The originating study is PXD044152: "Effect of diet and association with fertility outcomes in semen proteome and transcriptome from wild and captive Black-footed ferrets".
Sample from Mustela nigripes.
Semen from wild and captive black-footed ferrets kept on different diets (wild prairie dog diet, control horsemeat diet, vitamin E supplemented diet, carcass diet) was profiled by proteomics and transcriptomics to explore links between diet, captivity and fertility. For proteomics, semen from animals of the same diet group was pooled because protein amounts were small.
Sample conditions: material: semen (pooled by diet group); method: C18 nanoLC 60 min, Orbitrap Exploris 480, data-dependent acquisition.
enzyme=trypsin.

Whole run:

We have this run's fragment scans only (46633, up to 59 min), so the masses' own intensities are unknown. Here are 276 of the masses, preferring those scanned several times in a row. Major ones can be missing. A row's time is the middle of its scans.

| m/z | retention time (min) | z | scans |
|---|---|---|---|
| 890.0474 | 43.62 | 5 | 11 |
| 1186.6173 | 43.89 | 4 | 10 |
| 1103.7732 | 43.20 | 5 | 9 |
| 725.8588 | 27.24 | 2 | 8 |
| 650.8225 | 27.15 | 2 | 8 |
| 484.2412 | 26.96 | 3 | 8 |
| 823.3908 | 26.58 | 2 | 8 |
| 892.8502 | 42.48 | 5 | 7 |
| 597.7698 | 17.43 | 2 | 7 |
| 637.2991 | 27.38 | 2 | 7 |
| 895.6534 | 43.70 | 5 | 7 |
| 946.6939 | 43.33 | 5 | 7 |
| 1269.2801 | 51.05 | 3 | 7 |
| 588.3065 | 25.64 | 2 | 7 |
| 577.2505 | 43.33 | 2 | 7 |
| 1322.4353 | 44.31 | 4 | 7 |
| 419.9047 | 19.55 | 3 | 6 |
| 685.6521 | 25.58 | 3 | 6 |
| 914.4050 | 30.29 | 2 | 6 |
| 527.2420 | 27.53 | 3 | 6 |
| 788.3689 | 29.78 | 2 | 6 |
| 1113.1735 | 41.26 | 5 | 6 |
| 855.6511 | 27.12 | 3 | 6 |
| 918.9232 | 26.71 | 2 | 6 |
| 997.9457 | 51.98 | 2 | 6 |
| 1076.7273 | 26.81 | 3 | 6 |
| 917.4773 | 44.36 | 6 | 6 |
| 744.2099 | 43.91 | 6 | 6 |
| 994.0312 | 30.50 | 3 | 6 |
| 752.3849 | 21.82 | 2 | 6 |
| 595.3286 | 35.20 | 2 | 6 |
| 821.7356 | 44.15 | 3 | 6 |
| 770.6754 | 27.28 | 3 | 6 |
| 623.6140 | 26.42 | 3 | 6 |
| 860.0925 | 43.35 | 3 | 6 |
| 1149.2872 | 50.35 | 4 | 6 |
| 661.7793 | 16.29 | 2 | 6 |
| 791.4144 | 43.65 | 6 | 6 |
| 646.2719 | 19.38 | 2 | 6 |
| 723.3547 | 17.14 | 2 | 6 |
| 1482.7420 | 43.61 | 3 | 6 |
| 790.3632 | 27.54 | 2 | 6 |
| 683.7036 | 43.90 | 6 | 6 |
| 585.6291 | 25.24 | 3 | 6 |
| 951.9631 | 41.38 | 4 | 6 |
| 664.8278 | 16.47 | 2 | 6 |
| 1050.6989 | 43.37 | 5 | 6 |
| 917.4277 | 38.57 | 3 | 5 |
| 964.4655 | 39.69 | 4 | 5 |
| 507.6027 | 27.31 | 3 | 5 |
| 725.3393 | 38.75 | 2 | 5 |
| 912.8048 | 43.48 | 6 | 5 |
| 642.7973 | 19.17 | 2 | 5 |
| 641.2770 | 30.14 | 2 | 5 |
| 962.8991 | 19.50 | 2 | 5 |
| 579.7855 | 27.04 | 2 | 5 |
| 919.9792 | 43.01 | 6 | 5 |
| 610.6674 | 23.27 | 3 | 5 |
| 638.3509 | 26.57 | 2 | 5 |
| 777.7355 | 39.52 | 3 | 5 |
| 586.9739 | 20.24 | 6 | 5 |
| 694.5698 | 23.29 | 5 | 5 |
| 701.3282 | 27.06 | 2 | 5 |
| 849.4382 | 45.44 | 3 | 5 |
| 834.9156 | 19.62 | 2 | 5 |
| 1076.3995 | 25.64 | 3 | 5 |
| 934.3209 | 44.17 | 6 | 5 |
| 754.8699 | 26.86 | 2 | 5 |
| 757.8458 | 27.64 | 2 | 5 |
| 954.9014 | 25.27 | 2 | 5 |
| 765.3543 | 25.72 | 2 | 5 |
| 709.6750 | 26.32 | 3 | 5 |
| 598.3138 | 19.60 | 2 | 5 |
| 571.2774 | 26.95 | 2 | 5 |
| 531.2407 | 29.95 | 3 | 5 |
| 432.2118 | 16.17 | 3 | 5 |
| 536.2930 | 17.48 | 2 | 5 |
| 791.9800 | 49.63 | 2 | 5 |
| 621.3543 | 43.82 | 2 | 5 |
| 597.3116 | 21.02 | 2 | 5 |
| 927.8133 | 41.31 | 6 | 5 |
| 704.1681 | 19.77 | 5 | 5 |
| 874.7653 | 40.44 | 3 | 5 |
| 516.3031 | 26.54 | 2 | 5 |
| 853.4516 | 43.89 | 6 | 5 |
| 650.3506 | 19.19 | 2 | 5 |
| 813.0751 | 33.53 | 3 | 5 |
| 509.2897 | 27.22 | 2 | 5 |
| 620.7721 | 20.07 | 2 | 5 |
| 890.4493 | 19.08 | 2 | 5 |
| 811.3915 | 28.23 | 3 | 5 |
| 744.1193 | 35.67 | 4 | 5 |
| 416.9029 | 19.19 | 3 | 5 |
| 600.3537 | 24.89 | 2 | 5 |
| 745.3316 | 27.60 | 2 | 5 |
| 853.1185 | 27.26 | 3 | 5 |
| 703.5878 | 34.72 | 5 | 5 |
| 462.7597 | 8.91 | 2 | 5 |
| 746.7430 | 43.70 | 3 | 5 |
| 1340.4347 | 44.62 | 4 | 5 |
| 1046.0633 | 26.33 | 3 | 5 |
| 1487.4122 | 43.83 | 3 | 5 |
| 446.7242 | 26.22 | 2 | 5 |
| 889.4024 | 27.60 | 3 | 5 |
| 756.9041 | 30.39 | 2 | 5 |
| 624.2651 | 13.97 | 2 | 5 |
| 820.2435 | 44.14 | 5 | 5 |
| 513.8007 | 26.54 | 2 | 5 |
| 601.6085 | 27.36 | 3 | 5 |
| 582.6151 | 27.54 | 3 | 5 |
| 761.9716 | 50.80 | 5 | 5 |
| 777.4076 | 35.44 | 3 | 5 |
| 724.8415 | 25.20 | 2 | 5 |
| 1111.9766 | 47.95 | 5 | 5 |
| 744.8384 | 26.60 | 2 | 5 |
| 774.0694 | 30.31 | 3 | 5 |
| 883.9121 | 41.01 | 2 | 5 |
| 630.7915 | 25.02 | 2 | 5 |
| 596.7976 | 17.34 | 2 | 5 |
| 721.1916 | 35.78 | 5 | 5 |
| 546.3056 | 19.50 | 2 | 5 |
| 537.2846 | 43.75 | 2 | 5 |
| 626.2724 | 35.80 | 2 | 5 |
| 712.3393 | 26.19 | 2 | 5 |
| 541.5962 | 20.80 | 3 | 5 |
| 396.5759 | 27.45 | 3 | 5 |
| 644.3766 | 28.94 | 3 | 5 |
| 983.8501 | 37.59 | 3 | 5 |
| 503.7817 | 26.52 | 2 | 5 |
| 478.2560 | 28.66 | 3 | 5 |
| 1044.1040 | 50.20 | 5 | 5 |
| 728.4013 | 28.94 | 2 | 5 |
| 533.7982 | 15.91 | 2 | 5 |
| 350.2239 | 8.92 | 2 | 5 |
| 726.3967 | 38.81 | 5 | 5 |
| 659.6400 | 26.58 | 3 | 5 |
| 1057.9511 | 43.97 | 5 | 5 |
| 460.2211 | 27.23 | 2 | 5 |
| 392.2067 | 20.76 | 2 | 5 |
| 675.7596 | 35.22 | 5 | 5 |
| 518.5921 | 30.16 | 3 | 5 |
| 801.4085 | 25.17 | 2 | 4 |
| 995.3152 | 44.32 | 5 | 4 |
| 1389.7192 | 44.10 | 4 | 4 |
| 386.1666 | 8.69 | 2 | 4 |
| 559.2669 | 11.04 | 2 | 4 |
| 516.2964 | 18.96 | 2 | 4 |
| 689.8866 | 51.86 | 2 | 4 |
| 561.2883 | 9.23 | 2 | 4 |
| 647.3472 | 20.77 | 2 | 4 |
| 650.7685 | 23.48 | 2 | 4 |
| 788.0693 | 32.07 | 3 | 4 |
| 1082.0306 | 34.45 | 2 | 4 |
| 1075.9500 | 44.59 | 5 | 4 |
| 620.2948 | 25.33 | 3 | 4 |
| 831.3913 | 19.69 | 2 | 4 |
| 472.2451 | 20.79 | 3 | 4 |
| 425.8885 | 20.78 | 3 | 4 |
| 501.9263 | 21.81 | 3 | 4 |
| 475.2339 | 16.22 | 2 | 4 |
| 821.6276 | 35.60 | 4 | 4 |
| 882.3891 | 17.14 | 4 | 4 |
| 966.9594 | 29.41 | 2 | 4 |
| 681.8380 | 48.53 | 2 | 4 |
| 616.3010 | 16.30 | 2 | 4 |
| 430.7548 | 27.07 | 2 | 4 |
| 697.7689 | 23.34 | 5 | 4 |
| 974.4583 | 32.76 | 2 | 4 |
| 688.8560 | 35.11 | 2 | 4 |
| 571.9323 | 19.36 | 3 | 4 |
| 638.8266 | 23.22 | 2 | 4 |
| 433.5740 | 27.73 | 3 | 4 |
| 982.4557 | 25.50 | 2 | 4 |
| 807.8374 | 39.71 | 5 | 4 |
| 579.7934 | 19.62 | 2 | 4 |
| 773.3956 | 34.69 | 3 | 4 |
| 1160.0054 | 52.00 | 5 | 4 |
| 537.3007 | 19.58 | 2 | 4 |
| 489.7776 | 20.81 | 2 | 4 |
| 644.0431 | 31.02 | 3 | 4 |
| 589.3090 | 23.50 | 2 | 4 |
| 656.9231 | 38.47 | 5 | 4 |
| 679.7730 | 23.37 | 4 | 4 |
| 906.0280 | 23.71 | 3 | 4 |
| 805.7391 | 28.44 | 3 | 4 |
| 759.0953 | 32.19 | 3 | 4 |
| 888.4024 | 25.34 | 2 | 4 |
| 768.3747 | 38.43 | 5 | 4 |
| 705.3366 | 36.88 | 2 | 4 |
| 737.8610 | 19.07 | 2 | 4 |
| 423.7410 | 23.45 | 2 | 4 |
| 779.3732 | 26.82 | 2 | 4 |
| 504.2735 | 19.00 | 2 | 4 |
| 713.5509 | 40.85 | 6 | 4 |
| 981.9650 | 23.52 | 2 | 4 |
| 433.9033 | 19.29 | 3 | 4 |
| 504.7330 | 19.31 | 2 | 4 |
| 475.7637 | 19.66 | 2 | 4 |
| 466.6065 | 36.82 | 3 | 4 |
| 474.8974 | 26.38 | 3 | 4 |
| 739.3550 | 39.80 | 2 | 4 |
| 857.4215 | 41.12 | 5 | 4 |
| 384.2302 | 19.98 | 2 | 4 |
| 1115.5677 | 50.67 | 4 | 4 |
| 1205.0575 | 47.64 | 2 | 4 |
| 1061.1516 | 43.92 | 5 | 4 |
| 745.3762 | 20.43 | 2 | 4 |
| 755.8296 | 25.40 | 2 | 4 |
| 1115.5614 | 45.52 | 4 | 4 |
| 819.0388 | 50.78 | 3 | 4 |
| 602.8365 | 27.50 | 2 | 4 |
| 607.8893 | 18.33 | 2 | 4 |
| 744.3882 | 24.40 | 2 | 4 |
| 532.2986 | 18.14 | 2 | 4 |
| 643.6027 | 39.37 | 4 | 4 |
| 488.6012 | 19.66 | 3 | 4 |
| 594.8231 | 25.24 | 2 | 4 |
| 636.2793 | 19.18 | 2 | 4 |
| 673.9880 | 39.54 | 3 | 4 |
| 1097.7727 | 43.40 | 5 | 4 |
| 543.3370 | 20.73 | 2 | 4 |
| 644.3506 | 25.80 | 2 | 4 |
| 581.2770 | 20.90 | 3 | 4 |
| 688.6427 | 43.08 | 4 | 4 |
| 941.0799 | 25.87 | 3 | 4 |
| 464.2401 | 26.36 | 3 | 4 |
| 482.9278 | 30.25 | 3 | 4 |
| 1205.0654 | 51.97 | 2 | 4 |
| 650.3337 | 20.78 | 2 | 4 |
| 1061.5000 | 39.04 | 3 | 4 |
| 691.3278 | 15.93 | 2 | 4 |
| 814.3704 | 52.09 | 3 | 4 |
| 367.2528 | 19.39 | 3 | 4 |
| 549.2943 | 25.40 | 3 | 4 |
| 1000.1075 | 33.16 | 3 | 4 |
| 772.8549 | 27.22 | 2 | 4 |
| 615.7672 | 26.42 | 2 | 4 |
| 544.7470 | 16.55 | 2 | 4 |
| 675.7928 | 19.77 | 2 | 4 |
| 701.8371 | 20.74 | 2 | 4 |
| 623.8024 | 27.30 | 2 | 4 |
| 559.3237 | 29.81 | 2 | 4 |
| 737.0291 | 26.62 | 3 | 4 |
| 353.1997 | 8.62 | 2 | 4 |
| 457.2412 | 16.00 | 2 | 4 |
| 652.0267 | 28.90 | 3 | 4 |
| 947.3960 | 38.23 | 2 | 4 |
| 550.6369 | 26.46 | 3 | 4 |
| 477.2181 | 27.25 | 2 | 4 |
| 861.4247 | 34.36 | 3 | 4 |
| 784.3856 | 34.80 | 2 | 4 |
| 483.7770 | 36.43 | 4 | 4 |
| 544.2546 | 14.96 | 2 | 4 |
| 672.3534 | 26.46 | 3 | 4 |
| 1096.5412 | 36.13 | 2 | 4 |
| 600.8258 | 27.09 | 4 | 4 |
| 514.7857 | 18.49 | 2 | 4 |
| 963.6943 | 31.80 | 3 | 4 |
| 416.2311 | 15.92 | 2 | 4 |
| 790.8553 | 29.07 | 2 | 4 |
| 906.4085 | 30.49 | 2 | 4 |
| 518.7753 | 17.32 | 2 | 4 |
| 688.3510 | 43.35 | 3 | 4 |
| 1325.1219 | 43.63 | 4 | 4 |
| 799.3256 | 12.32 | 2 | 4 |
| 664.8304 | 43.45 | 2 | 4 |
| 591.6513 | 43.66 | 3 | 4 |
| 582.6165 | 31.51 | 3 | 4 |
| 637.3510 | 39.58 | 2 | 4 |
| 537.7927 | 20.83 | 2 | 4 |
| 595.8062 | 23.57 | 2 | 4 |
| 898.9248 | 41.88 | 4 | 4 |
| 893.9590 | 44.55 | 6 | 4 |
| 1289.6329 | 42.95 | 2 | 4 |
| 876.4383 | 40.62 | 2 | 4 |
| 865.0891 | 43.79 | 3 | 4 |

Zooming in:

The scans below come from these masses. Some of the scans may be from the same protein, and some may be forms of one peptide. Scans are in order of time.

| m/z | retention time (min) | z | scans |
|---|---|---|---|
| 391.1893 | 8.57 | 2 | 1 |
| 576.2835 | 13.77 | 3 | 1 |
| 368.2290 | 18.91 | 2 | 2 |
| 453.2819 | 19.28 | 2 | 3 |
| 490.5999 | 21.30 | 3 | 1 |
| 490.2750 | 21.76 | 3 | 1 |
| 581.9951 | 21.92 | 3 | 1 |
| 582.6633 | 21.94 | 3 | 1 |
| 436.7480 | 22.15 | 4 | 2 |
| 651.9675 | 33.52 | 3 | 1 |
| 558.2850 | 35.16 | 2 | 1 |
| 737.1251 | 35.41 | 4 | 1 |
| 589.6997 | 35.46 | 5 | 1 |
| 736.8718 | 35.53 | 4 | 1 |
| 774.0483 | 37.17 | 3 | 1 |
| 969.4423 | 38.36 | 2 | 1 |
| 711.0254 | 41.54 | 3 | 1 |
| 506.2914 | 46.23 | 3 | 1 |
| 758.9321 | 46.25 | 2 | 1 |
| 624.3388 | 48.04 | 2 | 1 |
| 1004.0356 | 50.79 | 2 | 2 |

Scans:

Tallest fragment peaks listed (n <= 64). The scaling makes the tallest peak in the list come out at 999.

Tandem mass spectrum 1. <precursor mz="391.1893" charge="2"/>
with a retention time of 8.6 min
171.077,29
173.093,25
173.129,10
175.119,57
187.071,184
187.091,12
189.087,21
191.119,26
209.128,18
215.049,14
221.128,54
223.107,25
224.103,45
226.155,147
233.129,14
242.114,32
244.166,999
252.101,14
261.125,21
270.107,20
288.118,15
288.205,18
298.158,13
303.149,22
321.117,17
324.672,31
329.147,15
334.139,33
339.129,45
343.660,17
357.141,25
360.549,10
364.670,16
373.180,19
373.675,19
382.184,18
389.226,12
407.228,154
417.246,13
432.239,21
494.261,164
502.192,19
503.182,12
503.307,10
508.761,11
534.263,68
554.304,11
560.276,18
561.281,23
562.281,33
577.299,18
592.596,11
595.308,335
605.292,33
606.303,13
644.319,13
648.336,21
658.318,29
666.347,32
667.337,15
Top hit: DATSYPK (98%)
Fragment annotation: 244.166: y2+ | 407.228: y3+ | 494.261: y4+ | 595.308: y5+ | 298.158: y5++ | 666.347: y6+ | 187.071: b2+ | 288.118: b3+ | 226.155: y2-H2O+ | 577.299: y5-H2O+ | 648.336: y6-H2O+ | 324.672: y6-H2O++ | 270.107: b3-H2O+ | 357.141: b4-H2O+ | 382.184: precursor-H2O++ | 171.077: internal TS-H2O | 173.093: internal AT | 189.087: internal TS | 233.129: internal YP-CO | 261.125: internal YP

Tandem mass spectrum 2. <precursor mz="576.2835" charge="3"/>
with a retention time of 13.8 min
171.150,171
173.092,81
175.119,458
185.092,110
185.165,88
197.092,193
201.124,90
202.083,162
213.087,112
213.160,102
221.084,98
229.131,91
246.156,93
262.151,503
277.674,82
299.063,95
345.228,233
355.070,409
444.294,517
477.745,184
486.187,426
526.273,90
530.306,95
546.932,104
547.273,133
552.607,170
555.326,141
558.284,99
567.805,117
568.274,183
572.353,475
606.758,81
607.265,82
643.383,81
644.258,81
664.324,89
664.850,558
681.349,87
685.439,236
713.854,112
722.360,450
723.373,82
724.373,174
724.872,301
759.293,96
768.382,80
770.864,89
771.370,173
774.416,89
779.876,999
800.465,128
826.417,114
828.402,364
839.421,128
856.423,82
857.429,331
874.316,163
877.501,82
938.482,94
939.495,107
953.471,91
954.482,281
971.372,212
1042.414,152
Top hit: APDDERNEDLQVVAR (99%)
Fragment annotation: 175.119: y1+ | 246.156: y2+ | 345.228: y3+ | 444.294: y4+ | 572.353: y5+ | 685.439: y6+ | 800.465: y7+ | 664.850: y11++ | 722.360: y12++ | 779.876: y13++ | 828.402: y14++ | 552.607: y14+++ | 1042.414: b9+ | 229.131: y2-NH3+ | 555.326: y5-NH3+ | 713.854: y12-NH3++ | 770.864: y13-H2O++ | 771.370: y13-NH3++ | 185.092: internal PD-CO | 213.087: internal PD

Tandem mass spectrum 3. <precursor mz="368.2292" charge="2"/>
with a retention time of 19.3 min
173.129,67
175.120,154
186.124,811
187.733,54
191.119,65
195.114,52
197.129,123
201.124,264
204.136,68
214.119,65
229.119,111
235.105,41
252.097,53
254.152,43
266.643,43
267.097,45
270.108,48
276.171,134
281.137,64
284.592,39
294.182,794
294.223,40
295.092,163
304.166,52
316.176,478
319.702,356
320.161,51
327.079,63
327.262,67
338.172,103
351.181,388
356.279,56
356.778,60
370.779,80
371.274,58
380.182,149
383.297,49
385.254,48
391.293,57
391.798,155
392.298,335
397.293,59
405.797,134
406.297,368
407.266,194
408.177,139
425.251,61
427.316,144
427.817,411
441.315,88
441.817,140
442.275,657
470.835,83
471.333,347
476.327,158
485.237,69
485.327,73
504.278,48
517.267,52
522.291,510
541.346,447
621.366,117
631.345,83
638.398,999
Top hit: PPVGPLR (95%)
Fragment annotation: 175.120: y1+ | 385.254: y3+ | 442.275: y4+ | 541.346: y5+ | 638.398: y6+ | 319.702: y6++ | 195.114: b2+ | 294.182: b3+ | 425.251: y4-NH3+ | 621.366: y6-NH3+ | 276.171: b3-H2O+ | 254.152: internal PVG

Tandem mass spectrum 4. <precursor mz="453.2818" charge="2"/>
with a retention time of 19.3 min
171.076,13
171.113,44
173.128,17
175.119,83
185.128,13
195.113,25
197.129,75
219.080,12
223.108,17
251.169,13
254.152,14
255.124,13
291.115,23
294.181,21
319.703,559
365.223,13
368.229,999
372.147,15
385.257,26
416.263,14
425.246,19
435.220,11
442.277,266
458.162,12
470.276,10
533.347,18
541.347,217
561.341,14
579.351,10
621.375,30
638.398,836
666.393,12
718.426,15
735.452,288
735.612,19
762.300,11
Relative to scan 3, this peptide measures about 170.11 Da heavier. Recurring here: scan 3's y1+, y3+, y4+, y5+, y6+ and y6++. Shifted by that mass: that scan's b2+ to 365.223 (b4+ here).
Top hit: AVPPVGPLR (99%)
Fragment annotation: 175.119: y1+ | 385.257: y3+ | 442.277: y4+ | 541.347: y5+ | 638.398: y6+ | 319.703: y6++ | 735.452: y7+ | 368.229: y7++ | 171.113: b2+ | 365.223: b4+ | 425.246: y4-NH3+ | 621.375: y6-NH3+ | 718.426: y7-NH3+ | 195.113: internal PP | 197.129: internal VP | 254.152: internal PVG | 294.181: internal VPP | 561.341: internal PPVGPL

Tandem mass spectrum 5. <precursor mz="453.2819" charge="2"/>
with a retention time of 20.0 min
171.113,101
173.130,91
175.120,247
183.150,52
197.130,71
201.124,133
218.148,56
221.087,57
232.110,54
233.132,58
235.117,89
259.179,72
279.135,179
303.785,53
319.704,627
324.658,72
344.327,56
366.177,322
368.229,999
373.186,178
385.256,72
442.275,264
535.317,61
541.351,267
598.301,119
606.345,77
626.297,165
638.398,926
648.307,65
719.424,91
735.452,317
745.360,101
The same precursor as scan 4. Recurring here: scan 4's y1+, y3+, y4+, y5+, y6+, y6++, y7+ and y7++.
Top hit: AVPPVGPLR (99%)
Fragment annotation: 175.120: y1+ | 385.256: y3+ | 442.275: y4+ | 541.351: y5+ | 638.398: y6+ | 319.704: y6++ | 735.452: y7+ | 368.229: y7++ | 171.113: b2+ | 197.130: internal VP

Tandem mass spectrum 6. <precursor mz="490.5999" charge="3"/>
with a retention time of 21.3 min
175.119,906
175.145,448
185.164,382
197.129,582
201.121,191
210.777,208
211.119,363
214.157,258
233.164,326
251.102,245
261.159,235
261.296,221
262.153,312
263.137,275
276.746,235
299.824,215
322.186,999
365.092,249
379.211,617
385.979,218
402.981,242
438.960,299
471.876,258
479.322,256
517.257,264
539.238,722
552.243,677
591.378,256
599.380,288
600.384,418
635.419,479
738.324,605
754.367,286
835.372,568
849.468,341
Top hit: KPKPALPWN[+0.9840]DFR (75%)
Fragment annotation: 175.119: y1+ | 322.186: y2+ | 552.243: y4+ | 738.324: y5+ | 835.372: y6+ | 635.419: b6+

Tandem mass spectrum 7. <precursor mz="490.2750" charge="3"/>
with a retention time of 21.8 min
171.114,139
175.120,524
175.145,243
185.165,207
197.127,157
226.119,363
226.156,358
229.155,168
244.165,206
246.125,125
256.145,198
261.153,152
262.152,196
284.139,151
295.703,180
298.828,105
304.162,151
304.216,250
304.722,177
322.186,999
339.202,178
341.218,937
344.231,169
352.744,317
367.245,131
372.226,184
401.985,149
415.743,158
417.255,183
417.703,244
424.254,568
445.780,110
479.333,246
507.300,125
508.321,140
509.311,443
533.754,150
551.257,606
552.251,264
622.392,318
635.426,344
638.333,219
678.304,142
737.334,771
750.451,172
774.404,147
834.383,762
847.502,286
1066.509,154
Top hit: KPKPALPWNDFR (99%)
Fragment annotation: 175.120: y1+ | 322.186: y2+ | 551.257: y4+ | 737.334: y5+ | 834.383: y6+ | 417.703: y6++ | 226.156: b2+ | 635.426: b6+

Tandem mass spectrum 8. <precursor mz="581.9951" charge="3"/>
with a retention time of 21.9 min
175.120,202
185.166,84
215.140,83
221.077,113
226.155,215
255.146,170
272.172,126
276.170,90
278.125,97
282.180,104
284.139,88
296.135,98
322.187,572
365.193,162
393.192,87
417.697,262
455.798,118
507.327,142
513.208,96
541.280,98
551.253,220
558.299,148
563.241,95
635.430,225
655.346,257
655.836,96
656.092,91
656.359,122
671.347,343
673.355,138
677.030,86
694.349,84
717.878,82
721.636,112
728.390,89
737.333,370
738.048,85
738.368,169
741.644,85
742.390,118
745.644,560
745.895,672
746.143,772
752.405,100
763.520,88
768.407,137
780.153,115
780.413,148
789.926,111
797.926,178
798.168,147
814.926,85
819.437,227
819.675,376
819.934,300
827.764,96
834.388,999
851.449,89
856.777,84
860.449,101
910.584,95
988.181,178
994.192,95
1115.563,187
Compared with scan 7, this peptide measures about 275.16 Da heavier. Recurring here: that scan's y1+, y2+, y4+, y5+, y6+ and y6++. Shifted by that mass: that scan's b6+ to 910.584 (b8+ here).
Top hit: FKKPKPALPWNDFR (99%)
Fragment annotation: 175.120: y1+ | 322.187: y2+ | 551.253: y4+ | 737.333: y5+ | 834.388: y6+ | 417.697: y6++ | 1115.563: y9+ | 276.170: b2+ | 910.584: b8+ | 455.798: b8++ | 282.180: internal PAL | 507.327: internal PKPAL | 513.208: internal PWND

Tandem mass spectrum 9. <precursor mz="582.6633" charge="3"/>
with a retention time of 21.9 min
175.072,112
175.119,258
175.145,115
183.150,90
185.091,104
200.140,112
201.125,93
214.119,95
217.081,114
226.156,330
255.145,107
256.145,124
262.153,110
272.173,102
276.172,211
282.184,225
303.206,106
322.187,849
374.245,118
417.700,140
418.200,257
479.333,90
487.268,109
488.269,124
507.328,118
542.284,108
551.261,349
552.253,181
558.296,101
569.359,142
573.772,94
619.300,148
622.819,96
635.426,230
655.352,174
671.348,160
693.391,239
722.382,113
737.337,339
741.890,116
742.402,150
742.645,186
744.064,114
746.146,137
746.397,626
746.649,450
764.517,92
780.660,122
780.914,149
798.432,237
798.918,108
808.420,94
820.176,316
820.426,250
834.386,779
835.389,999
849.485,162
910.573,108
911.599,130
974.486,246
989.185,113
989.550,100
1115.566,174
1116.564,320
Top hit: FKKPKPALPWNDFR at M+2 (99%)
Fragment annotation: 175.119: y1+ | 322.187: y2+ | 551.261: y4+ | 737.337: y5+ | 834.386: y6+ | 417.700: y6++ | 1115.566: y9+ | 276.172: b2+ | 282.184: internal PAL | 507.328: internal PKPAL | 418.200: y6++ isotope | 835.389: y6+ isotope | 1116.564: y9+ isotope

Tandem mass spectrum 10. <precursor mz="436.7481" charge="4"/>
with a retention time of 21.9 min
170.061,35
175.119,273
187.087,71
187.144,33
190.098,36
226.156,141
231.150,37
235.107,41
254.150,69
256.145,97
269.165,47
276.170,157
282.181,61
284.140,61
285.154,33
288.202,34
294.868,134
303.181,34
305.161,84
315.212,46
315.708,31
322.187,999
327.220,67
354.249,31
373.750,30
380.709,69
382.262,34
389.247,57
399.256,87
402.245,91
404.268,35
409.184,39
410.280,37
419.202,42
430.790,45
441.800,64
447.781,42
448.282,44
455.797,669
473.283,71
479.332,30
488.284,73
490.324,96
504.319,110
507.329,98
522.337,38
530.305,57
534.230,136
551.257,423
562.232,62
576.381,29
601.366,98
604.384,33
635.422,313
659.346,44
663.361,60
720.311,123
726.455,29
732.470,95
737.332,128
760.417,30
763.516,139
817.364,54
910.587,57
Same neutral mass as scan 8, in a different charge state and at about the same time. The peaks in common include scan 8's b2+, b8+, b8++, y1+, y2+, y4+ and y5+.
Top hit: FKKPKPALPWNDFR (99%)
Fragment annotation: 175.119: y1+ | 322.187: y2+ | 551.257: y4+ | 737.332: y5+ | 276.170: b2+ | 404.268: b3+ | 315.212: b5++ | 399.256: b7++ | 910.587: b8+ | 455.797: b8++ | 504.319: b9++ | 305.161: y2-NH3+ | 419.202: y3-H2O+ | 534.230: y4-NH3+ | 720.311: y5-NH3+ | 817.364: y6-NH3+ | 409.184: y6-NH3++ | 226.156: internal KP | 256.145: internal PW-CO | 282.181: internal PAL | 284.140: internal PW | 354.249: internal KKP | 507.329: internal PKPAL | 604.384: internal PKPALP

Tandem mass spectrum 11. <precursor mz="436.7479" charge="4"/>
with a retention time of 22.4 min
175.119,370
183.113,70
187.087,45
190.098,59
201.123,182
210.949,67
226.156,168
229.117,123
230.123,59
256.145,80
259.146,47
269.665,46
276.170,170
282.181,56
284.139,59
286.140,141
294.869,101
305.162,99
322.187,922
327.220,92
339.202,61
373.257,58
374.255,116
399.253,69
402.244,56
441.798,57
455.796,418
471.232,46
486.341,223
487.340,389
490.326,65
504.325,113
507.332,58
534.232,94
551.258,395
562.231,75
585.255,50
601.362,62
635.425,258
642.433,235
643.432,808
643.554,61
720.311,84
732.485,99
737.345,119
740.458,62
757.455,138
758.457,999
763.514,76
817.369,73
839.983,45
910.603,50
Same precursor as scan 10 and at about the same time. Recurring here: that scan's b2+, b7++, b8++, b9++, y1+, y2+, y4+ and y5+.
Top hit: FKKPKPALPWNDFR (99%)
Fragment annotation: 175.119: y1+ | 322.187: y2+ | 551.258: y4+ | 737.345: y5+ | 276.170: b2+ | 399.253: b7++ | 455.796: b8++ | 504.325: b9++ | 305.162: y2-NH3+ | 534.232: y4-NH3+ | 720.311: y5-NH3+ | 817.369: y6-NH3+ | 259.146: b2-NH3+ | 282.181: internal PAL | 507.332: internal PKPAL

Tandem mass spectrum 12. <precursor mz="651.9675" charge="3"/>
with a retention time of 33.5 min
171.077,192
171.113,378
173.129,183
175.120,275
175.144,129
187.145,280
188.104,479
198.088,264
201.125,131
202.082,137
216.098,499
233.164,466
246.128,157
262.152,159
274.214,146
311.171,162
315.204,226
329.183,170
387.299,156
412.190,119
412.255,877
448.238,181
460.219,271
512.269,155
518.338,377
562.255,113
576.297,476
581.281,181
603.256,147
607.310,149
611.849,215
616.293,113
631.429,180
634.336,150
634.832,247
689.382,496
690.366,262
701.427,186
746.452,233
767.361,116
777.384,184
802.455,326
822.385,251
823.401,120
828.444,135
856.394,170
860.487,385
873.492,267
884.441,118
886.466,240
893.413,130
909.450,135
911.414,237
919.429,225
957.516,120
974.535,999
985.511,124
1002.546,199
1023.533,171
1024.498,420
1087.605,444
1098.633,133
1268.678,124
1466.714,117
Top hit: IC[+57.0215]GSNAM[+15.9949]DSEALLQC[+57.0215]LR (99%)
Fragment annotation: 175.120: y1+ | 448.238: y3+ | 576.297: y4+ | 689.382: y5+ | 802.455: y6+ | 873.492: y7+ | 1002.546: y8+ | 603.256: b6+ | 985.511: y8-NH3+ | 246.128: a2+

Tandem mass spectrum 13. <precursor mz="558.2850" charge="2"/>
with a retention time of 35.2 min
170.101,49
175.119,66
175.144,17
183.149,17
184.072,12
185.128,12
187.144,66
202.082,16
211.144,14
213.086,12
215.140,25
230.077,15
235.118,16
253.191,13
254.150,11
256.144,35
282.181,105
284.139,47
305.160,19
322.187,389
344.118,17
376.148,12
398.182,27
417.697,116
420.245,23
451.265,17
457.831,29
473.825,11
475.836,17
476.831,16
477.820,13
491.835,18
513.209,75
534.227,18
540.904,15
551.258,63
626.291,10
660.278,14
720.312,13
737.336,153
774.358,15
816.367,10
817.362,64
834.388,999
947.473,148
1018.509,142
Against scan 7, this peptide measures about 353.25 Da lighter. Shared peaks include scan 7's y1+, y2+, y4+, y5+, y6+ and y6++. Shifted by that mass: scan 7's b6+ to 282.181 (b3+ here).
Top hit: PALPWNDFR (99%)
Fragment annotation: 175.119: y1+ | 322.187: y2+ | 551.258: y4+ | 737.336: y5+ | 834.388: y6+ | 417.697: y6++ | 947.473: y7+ | 1018.509: y8+ | 282.181: b3+ | 305.160: y2-NH3+ | 534.227: y4-NH3+ | 720.312: y5-NH3+ | 817.362: y6-NH3+ | 183.149: internal LP-CO | 185.128: internal AL | 202.082: internal ND-CO | 211.144: internal LP | 230.077: internal ND | 256.144: internal PW-CO | 284.139: internal PW | 398.182: internal PWN | 513.209: internal PWND | 660.278: internal PWNDF

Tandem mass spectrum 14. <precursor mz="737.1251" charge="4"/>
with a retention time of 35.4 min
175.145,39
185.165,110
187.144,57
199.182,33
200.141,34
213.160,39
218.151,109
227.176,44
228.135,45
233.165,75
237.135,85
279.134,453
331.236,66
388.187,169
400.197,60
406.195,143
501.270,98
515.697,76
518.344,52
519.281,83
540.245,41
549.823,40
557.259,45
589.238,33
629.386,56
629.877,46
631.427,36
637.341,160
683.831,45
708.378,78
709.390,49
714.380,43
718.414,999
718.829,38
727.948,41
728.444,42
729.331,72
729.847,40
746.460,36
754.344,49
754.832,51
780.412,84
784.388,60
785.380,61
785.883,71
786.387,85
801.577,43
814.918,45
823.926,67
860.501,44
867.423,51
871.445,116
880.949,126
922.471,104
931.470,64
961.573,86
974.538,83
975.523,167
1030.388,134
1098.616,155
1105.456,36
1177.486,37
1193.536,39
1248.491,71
Top hit: VHYPKLEVSEDC[+57.0215]LYLNIYAPAHANK at M+1 (90%)
Fragment annotation: 637.341: y6+ | 708.378: y7+ | 871.445: y8+ | 237.135: b2+ | 400.197: b3+ | 785.883: b13++ | 867.423: b14++ | 786.387: b13++ isotope

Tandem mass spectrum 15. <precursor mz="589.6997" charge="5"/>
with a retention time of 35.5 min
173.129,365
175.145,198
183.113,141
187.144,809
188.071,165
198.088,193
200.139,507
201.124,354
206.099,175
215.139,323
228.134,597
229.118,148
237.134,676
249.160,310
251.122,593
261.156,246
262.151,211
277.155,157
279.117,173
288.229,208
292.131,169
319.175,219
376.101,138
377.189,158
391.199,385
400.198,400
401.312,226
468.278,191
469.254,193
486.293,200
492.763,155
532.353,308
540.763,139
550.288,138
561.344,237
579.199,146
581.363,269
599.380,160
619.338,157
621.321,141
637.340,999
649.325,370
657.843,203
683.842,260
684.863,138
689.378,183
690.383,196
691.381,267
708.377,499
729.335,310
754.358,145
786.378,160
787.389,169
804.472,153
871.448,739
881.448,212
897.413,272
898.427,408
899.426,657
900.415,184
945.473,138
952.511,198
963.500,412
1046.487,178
Top hit: VHYPKLEVSEDC[+57.0215]LYLNIYAPAHANK (90%)
Fragment annotation: 261.156: y2+ | 469.254: y4+ | 637.340: y6+ | 319.175: y6++ | 708.377: y7+ | 871.448: y8+ | 492.763: y9++ | 237.134: b2+ | 400.198: b3+ | 649.325: b11++ | 729.335: b12++ | 391.199: internal YLN | 468.278: internal PKLE

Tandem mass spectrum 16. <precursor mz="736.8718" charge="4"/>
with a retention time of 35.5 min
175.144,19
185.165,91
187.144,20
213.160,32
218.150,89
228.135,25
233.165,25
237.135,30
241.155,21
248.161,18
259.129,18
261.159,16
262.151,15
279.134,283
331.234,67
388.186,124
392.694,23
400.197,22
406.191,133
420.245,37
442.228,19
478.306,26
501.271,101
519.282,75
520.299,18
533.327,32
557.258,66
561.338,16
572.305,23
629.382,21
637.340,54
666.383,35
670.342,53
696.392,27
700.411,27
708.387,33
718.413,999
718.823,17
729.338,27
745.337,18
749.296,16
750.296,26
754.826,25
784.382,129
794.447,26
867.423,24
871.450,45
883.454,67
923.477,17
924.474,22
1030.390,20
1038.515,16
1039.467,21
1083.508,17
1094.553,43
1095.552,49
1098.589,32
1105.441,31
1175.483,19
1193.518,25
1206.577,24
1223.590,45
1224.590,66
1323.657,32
The same neutral mass as scan 15, at another charge and at about the same time. Recurring here: that scan's b2+, b3+, b12++, y2+, y6+, y7+ and y8+.
Top hit: VHYPKLEVSEDC[+57.0215]LYLNIYAPAHANK (90%)
Fragment annotation: 261.159: y2+ | 637.340: y6+ | 708.387: y7+ | 871.450: y8+ | 1098.589: y10+ | 237.135: b2+ | 400.197: b3+ | 729.338: b12++ | 867.423: b14++

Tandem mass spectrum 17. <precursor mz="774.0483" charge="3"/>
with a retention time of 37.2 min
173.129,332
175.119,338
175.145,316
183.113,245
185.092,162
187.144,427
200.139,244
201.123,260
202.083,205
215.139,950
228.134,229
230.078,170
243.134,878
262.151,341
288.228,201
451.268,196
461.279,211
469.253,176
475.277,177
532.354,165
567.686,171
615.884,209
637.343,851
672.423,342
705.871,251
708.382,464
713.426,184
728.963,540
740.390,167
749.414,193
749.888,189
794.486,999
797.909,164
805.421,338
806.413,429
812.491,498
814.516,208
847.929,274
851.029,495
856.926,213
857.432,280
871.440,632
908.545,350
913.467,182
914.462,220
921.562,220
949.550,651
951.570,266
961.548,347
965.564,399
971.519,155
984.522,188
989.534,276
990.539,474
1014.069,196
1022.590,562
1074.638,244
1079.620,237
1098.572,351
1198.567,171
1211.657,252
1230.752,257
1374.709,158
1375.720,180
Against scan 16, this peptide measures about 624.34 Da lighter. Shared peaks include that scan's y6+, y7+, y8+ and y10+.
Top hit: LEVSEDC[+57.0215]LYLNIYAPAHANK (90%)
Fragment annotation: 469.253: y4+ | 637.343: y6+ | 708.382: y7+ | 871.440: y8+ | 984.522: y9+ | 1098.572: y10+ | 1211.657: y11+ | 1374.709: y12+ | 243.134: b2+ | 215.139: a2+ | 1375.720: y12+ isotope

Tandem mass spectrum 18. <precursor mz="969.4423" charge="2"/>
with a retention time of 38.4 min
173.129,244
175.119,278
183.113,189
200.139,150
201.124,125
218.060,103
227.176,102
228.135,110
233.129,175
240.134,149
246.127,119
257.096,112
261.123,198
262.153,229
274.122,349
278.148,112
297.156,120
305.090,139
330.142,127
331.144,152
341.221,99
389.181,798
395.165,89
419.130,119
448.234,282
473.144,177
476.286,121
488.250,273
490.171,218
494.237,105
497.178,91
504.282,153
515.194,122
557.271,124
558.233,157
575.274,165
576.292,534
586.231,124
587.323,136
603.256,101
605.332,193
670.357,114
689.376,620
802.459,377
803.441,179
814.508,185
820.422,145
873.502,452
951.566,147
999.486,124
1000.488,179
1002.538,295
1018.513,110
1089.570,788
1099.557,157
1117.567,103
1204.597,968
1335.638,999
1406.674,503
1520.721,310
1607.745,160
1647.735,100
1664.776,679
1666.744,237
Relative to scan 12, this peptide measures about 16.01 Da lighter. Shared peaks include scan 12's b6+, y1+, y3+, y4+, y5+, y6+, y7+ and y8+.
Top hit: IC[+57.0215]GSNAMDSEALLQC[+57.0215]LR (90%)
Fragment annotation: 175.119: y1+ | 448.234: y3+ | 576.292: y4+ | 689.376: y5+ | 802.459: y6+ | 873.502: y7+ | 1002.538: y8+ | 1089.570: y9+ | 1204.597: y10+ | 1335.638: y11+ | 1406.674: y12+ | 1520.721: y13+ | 1607.745: y14+ | 1664.776: y15+ | 274.122: b2+ | 331.144: b3+ | 603.256: b6+ | 1647.735: y15-NH3+ | 515.194: b5-NH3+ | 586.231: b6-NH3+ | 246.127: a2+ | 218.060: internal C[+57.0215]G | 227.176: internal LL | 305.090: internal C[+57.0215]GS | 330.142: internal GSNA

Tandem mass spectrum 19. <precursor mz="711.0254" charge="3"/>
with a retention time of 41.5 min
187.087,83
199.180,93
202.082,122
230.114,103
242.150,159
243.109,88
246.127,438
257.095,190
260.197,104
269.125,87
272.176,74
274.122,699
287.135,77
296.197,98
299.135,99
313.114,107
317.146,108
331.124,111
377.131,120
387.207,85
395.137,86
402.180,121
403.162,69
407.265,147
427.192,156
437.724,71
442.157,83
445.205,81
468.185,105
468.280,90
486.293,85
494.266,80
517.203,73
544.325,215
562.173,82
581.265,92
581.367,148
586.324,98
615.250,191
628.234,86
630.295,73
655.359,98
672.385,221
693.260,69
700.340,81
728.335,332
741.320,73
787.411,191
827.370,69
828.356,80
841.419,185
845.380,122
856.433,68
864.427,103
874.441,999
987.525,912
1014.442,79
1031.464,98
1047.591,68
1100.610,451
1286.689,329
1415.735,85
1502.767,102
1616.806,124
Top hit: LC[+57.0215]LQNSEWLLSDQHFLK (99%)
Fragment annotation: 260.197: y2+ | 407.265: y3+ | 544.325: y4+ | 672.385: y5+ | 787.411: y6+ | 874.441: y7+ | 437.724: y7++ | 987.525: y8+ | 494.266: y8++ | 1100.610: y9+ | 1286.689: y10+ | 1415.735: y11+ | 1502.767: y12+ | 1616.806: y13+ | 274.122: b2+ | 387.207: b3+ | 845.380: b7+ | 1031.464: b8+ | 655.359: y5-NH3+ | 856.433: y7-H2O+ | 864.427: y14-NH3++ | 827.370: b7-H2O+ | 828.356: b7-NH3+ | 1014.442: b8-NH3+ | 246.127: a2+ | 202.082: internal NS | 242.150: internal LQ | 243.109: internal QN | 313.114: internal NSE-H2O | 331.124: internal NSE | 402.180: internal C[+57.0215]LQ | 403.162: internal SEW | 468.185: internal SDQH | 517.203: internal NSEW

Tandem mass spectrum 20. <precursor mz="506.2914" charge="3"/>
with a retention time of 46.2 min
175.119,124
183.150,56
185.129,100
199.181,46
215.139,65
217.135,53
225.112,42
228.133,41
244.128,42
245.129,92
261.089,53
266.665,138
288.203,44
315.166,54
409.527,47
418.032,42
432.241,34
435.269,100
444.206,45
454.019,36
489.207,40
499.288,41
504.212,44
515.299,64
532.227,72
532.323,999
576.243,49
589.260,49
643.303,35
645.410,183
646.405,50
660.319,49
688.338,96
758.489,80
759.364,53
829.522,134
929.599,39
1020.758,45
Top hit: AIMESGVAIIPFLR (99%)
Fragment annotation: 175.119: y1+ | 288.203: y2+ | 435.269: y3+ | 532.323: y4+ | 266.665: y4++ | 645.410: y5+ | 758.489: y6+ | 829.522: y7+ | 185.129: b2+ | 589.260: b6+ | 688.338: b7+ | 759.364: b8+ | 515.299: y4-NH3+ | 217.135: internal IM-CO | 228.133: internal GVA | 244.128: internal SGV | 245.129: internal IM | 261.089: internal ME | 315.166: internal SGVA

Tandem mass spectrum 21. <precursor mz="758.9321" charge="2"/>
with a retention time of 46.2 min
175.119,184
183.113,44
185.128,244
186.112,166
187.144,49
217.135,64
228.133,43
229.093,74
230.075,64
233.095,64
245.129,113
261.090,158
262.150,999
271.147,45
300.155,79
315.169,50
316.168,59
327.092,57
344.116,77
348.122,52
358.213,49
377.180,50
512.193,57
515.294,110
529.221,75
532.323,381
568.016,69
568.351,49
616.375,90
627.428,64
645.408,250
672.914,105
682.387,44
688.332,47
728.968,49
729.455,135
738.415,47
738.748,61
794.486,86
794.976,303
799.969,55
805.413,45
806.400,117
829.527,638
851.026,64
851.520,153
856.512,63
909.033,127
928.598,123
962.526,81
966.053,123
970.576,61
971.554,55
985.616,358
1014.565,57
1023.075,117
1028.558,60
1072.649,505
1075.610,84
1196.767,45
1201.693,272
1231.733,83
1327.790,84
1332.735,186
Same neutral mass as scan 20, at another charge and at about the same time. The peaks in common include that scan's b2+, b7+, y1+, y4+, y5+ and y7+.
Top hit: AIMESGVAIIPFLR (99%)
Fragment annotation: 175.119: y1+ | 532.323: y4+ | 645.408: y5+ | 829.527: y7+ | 928.598: y8+ | 985.616: y9+ | 1072.649: y10+ | 1201.693: y11+ | 1332.735: y12+ | 185.128: b2+ | 316.168: b3+ | 688.332: b7+ | 515.294: y4-NH3+ | 217.135: internal PF-CO | 228.133: internal GVA | 233.095: internal ME-CO | 245.129: internal PF | 261.090: internal ME | 348.122: internal MES | 358.213: internal IPF

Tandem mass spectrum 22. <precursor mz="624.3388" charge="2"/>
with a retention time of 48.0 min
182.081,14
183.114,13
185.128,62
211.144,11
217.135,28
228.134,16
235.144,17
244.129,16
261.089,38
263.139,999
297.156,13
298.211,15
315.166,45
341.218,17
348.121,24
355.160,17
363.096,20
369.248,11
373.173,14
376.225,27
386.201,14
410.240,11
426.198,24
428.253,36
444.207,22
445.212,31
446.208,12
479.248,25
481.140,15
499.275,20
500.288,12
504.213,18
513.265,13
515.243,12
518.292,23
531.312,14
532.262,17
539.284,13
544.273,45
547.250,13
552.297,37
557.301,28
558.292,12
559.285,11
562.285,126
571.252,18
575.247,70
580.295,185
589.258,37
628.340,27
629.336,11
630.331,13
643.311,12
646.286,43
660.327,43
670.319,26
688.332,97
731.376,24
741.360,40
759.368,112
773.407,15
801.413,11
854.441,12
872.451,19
Compared with scan 21, the neutral mass is about 269.19 Da lighter. The peaks in common include scan 21's b2+ and b7+. Shifted by that mass: that scan's y4+ to 263.139 (y2+ here), y5+ to 376.225 (y3+ here).
Top hit: AIMESGVAIIPF (99%)
Fragment annotation: 263.139: y2+ | 376.225: y3+ | 185.128: b2+ | 445.212: b4+ | 589.258: b6+ | 688.332: b7+ | 759.368: b8+ | 872.451: b9+ | 571.252: b6-H2O+ | 670.319: b7-H2O+ | 741.360: b8-H2O+ | 854.441: b9-H2O+ | 731.376: a8+ | 211.144: internal IP | 228.134: internal GVA | 244.129: internal SGV | 261.089: internal ME | 298.211: internal AII | 315.166: internal SGVA | 341.218: internal GVAI | 348.121: internal MES | 373.173: internal ESGV

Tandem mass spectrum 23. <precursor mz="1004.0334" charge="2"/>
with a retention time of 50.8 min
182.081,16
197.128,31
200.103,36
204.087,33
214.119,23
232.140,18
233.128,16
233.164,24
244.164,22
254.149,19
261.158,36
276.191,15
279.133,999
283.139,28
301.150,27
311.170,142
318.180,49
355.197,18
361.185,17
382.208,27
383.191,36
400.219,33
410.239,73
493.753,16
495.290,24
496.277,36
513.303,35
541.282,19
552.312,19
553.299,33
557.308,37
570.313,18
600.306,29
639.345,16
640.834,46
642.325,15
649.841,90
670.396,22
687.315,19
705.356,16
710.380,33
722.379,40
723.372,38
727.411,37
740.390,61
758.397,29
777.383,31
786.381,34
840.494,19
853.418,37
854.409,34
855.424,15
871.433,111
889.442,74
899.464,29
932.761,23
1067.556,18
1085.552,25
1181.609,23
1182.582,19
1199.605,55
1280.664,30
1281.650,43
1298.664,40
Top hit: QATVLGSTMPVNVFLGIPY (99%)
Fragment annotation: 182.081: y1+ | 279.133: y2+ | 200.103: b2+ | 301.150: b3+ | 400.219: b4+ | 513.303: b5+ | 570.313: b6+ | 758.397: b8+ | 889.442: b9+ | 1085.552: b11+ | 1199.605: b12+ | 1298.664: b13+ | 283.139: b3-H2O+ | 382.208: b4-H2O+ | 383.191: b4-NH3+ | 495.290: b5-H2O+ | 496.277: b5-NH3+ | 552.312: b6-H2O+ | 553.299: b6-NH3+ | 639.345: b7-H2O+ | 740.390: b8-H2O+ | 871.433: b9-H2O+ | 1067.556: b11-H2O+ | 1181.609: b12-H2O+ | 1182.582: b12-NH3+ | 1280.664: b13-H2O+ | 1281.650: b13-NH3+ | 197.128: internal PV | 214.119: internal VN | 233.164: internal FL-CO | 261.158: internal FL | 311.170: internal PVN | 318.180: internal FLG | 361.185: internal NVF | 410.239: internal PVNV | 557.308: internal PVNVF

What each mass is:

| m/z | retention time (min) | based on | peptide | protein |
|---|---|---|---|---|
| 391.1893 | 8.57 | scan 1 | DATSYPK | CES5A |
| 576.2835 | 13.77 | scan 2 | APDDERNEDLQVVAR | CES5A |
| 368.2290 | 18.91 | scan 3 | PPVGPLR | CES5A |
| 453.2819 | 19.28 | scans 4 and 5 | AVPPVGPLR | CES5A |
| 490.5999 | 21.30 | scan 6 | KPKPALPWN[+0.9840]DFR (uncertain) | CES5A, if the peptide is right |
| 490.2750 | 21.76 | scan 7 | KPKPALPWNDFR | CES5A |
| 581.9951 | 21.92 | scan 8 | FKKPKPALPWNDFR | CES5A |
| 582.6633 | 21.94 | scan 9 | FKKPKPALPWNDFR at M+2 | CES5A |
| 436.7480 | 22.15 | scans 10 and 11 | FKKPKPALPWNDFR | CES5A |
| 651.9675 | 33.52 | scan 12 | IC[+57.0215]GSNAM[+15.9949]DSEALLQC[+57.0215]LR | CES5A |
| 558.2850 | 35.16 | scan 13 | PALPWNDFR | CES5A |
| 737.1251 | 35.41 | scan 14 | VHYPKLEVSEDC[+57.0215]LYLNIYAPAHANK at M+1 | CES5A |
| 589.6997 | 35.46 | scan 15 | VHYPKLEVSEDC[+57.0215]LYLNIYAPAHANK | CES5A |
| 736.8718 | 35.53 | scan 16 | VHYPKLEVSEDC[+57.0215]LYLNIYAPAHANK | CES5A |
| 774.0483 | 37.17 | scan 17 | LEVSEDC[+57.0215]LYLNIYAPAHANK | CES5A |
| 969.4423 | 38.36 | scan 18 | IC[+57.0215]GSNAMDSEALLQC[+57.0215]LR | CES5A |
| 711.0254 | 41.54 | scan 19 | LC[+57.0215]LQNSEWLLSDQHFLK | CES5A |
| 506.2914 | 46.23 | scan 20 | AIMESGVAIIPFLR | CES5A |
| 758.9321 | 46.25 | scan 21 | AIMESGVAIIPFLR | CES5A |
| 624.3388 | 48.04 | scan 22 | AIMESGVAIIPF | CES5A |
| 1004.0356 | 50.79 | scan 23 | QATVLGSTMPVNVFLGIPY | CES5A |

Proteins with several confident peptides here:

- Scans 1, 2, 3, 4, 5, 7, 8, 9, 10, 11, 12, 13, 14, 15, 16, 17, 18, 19, 20, 21, 22 and 23: 14 peptides of Carboxylic ester hydrolase (CES5A, M3XWF1, Mustela putorius). These scans cover residues 44-134 and 248-293 of its 574 residues. Scan 6 may belong here too.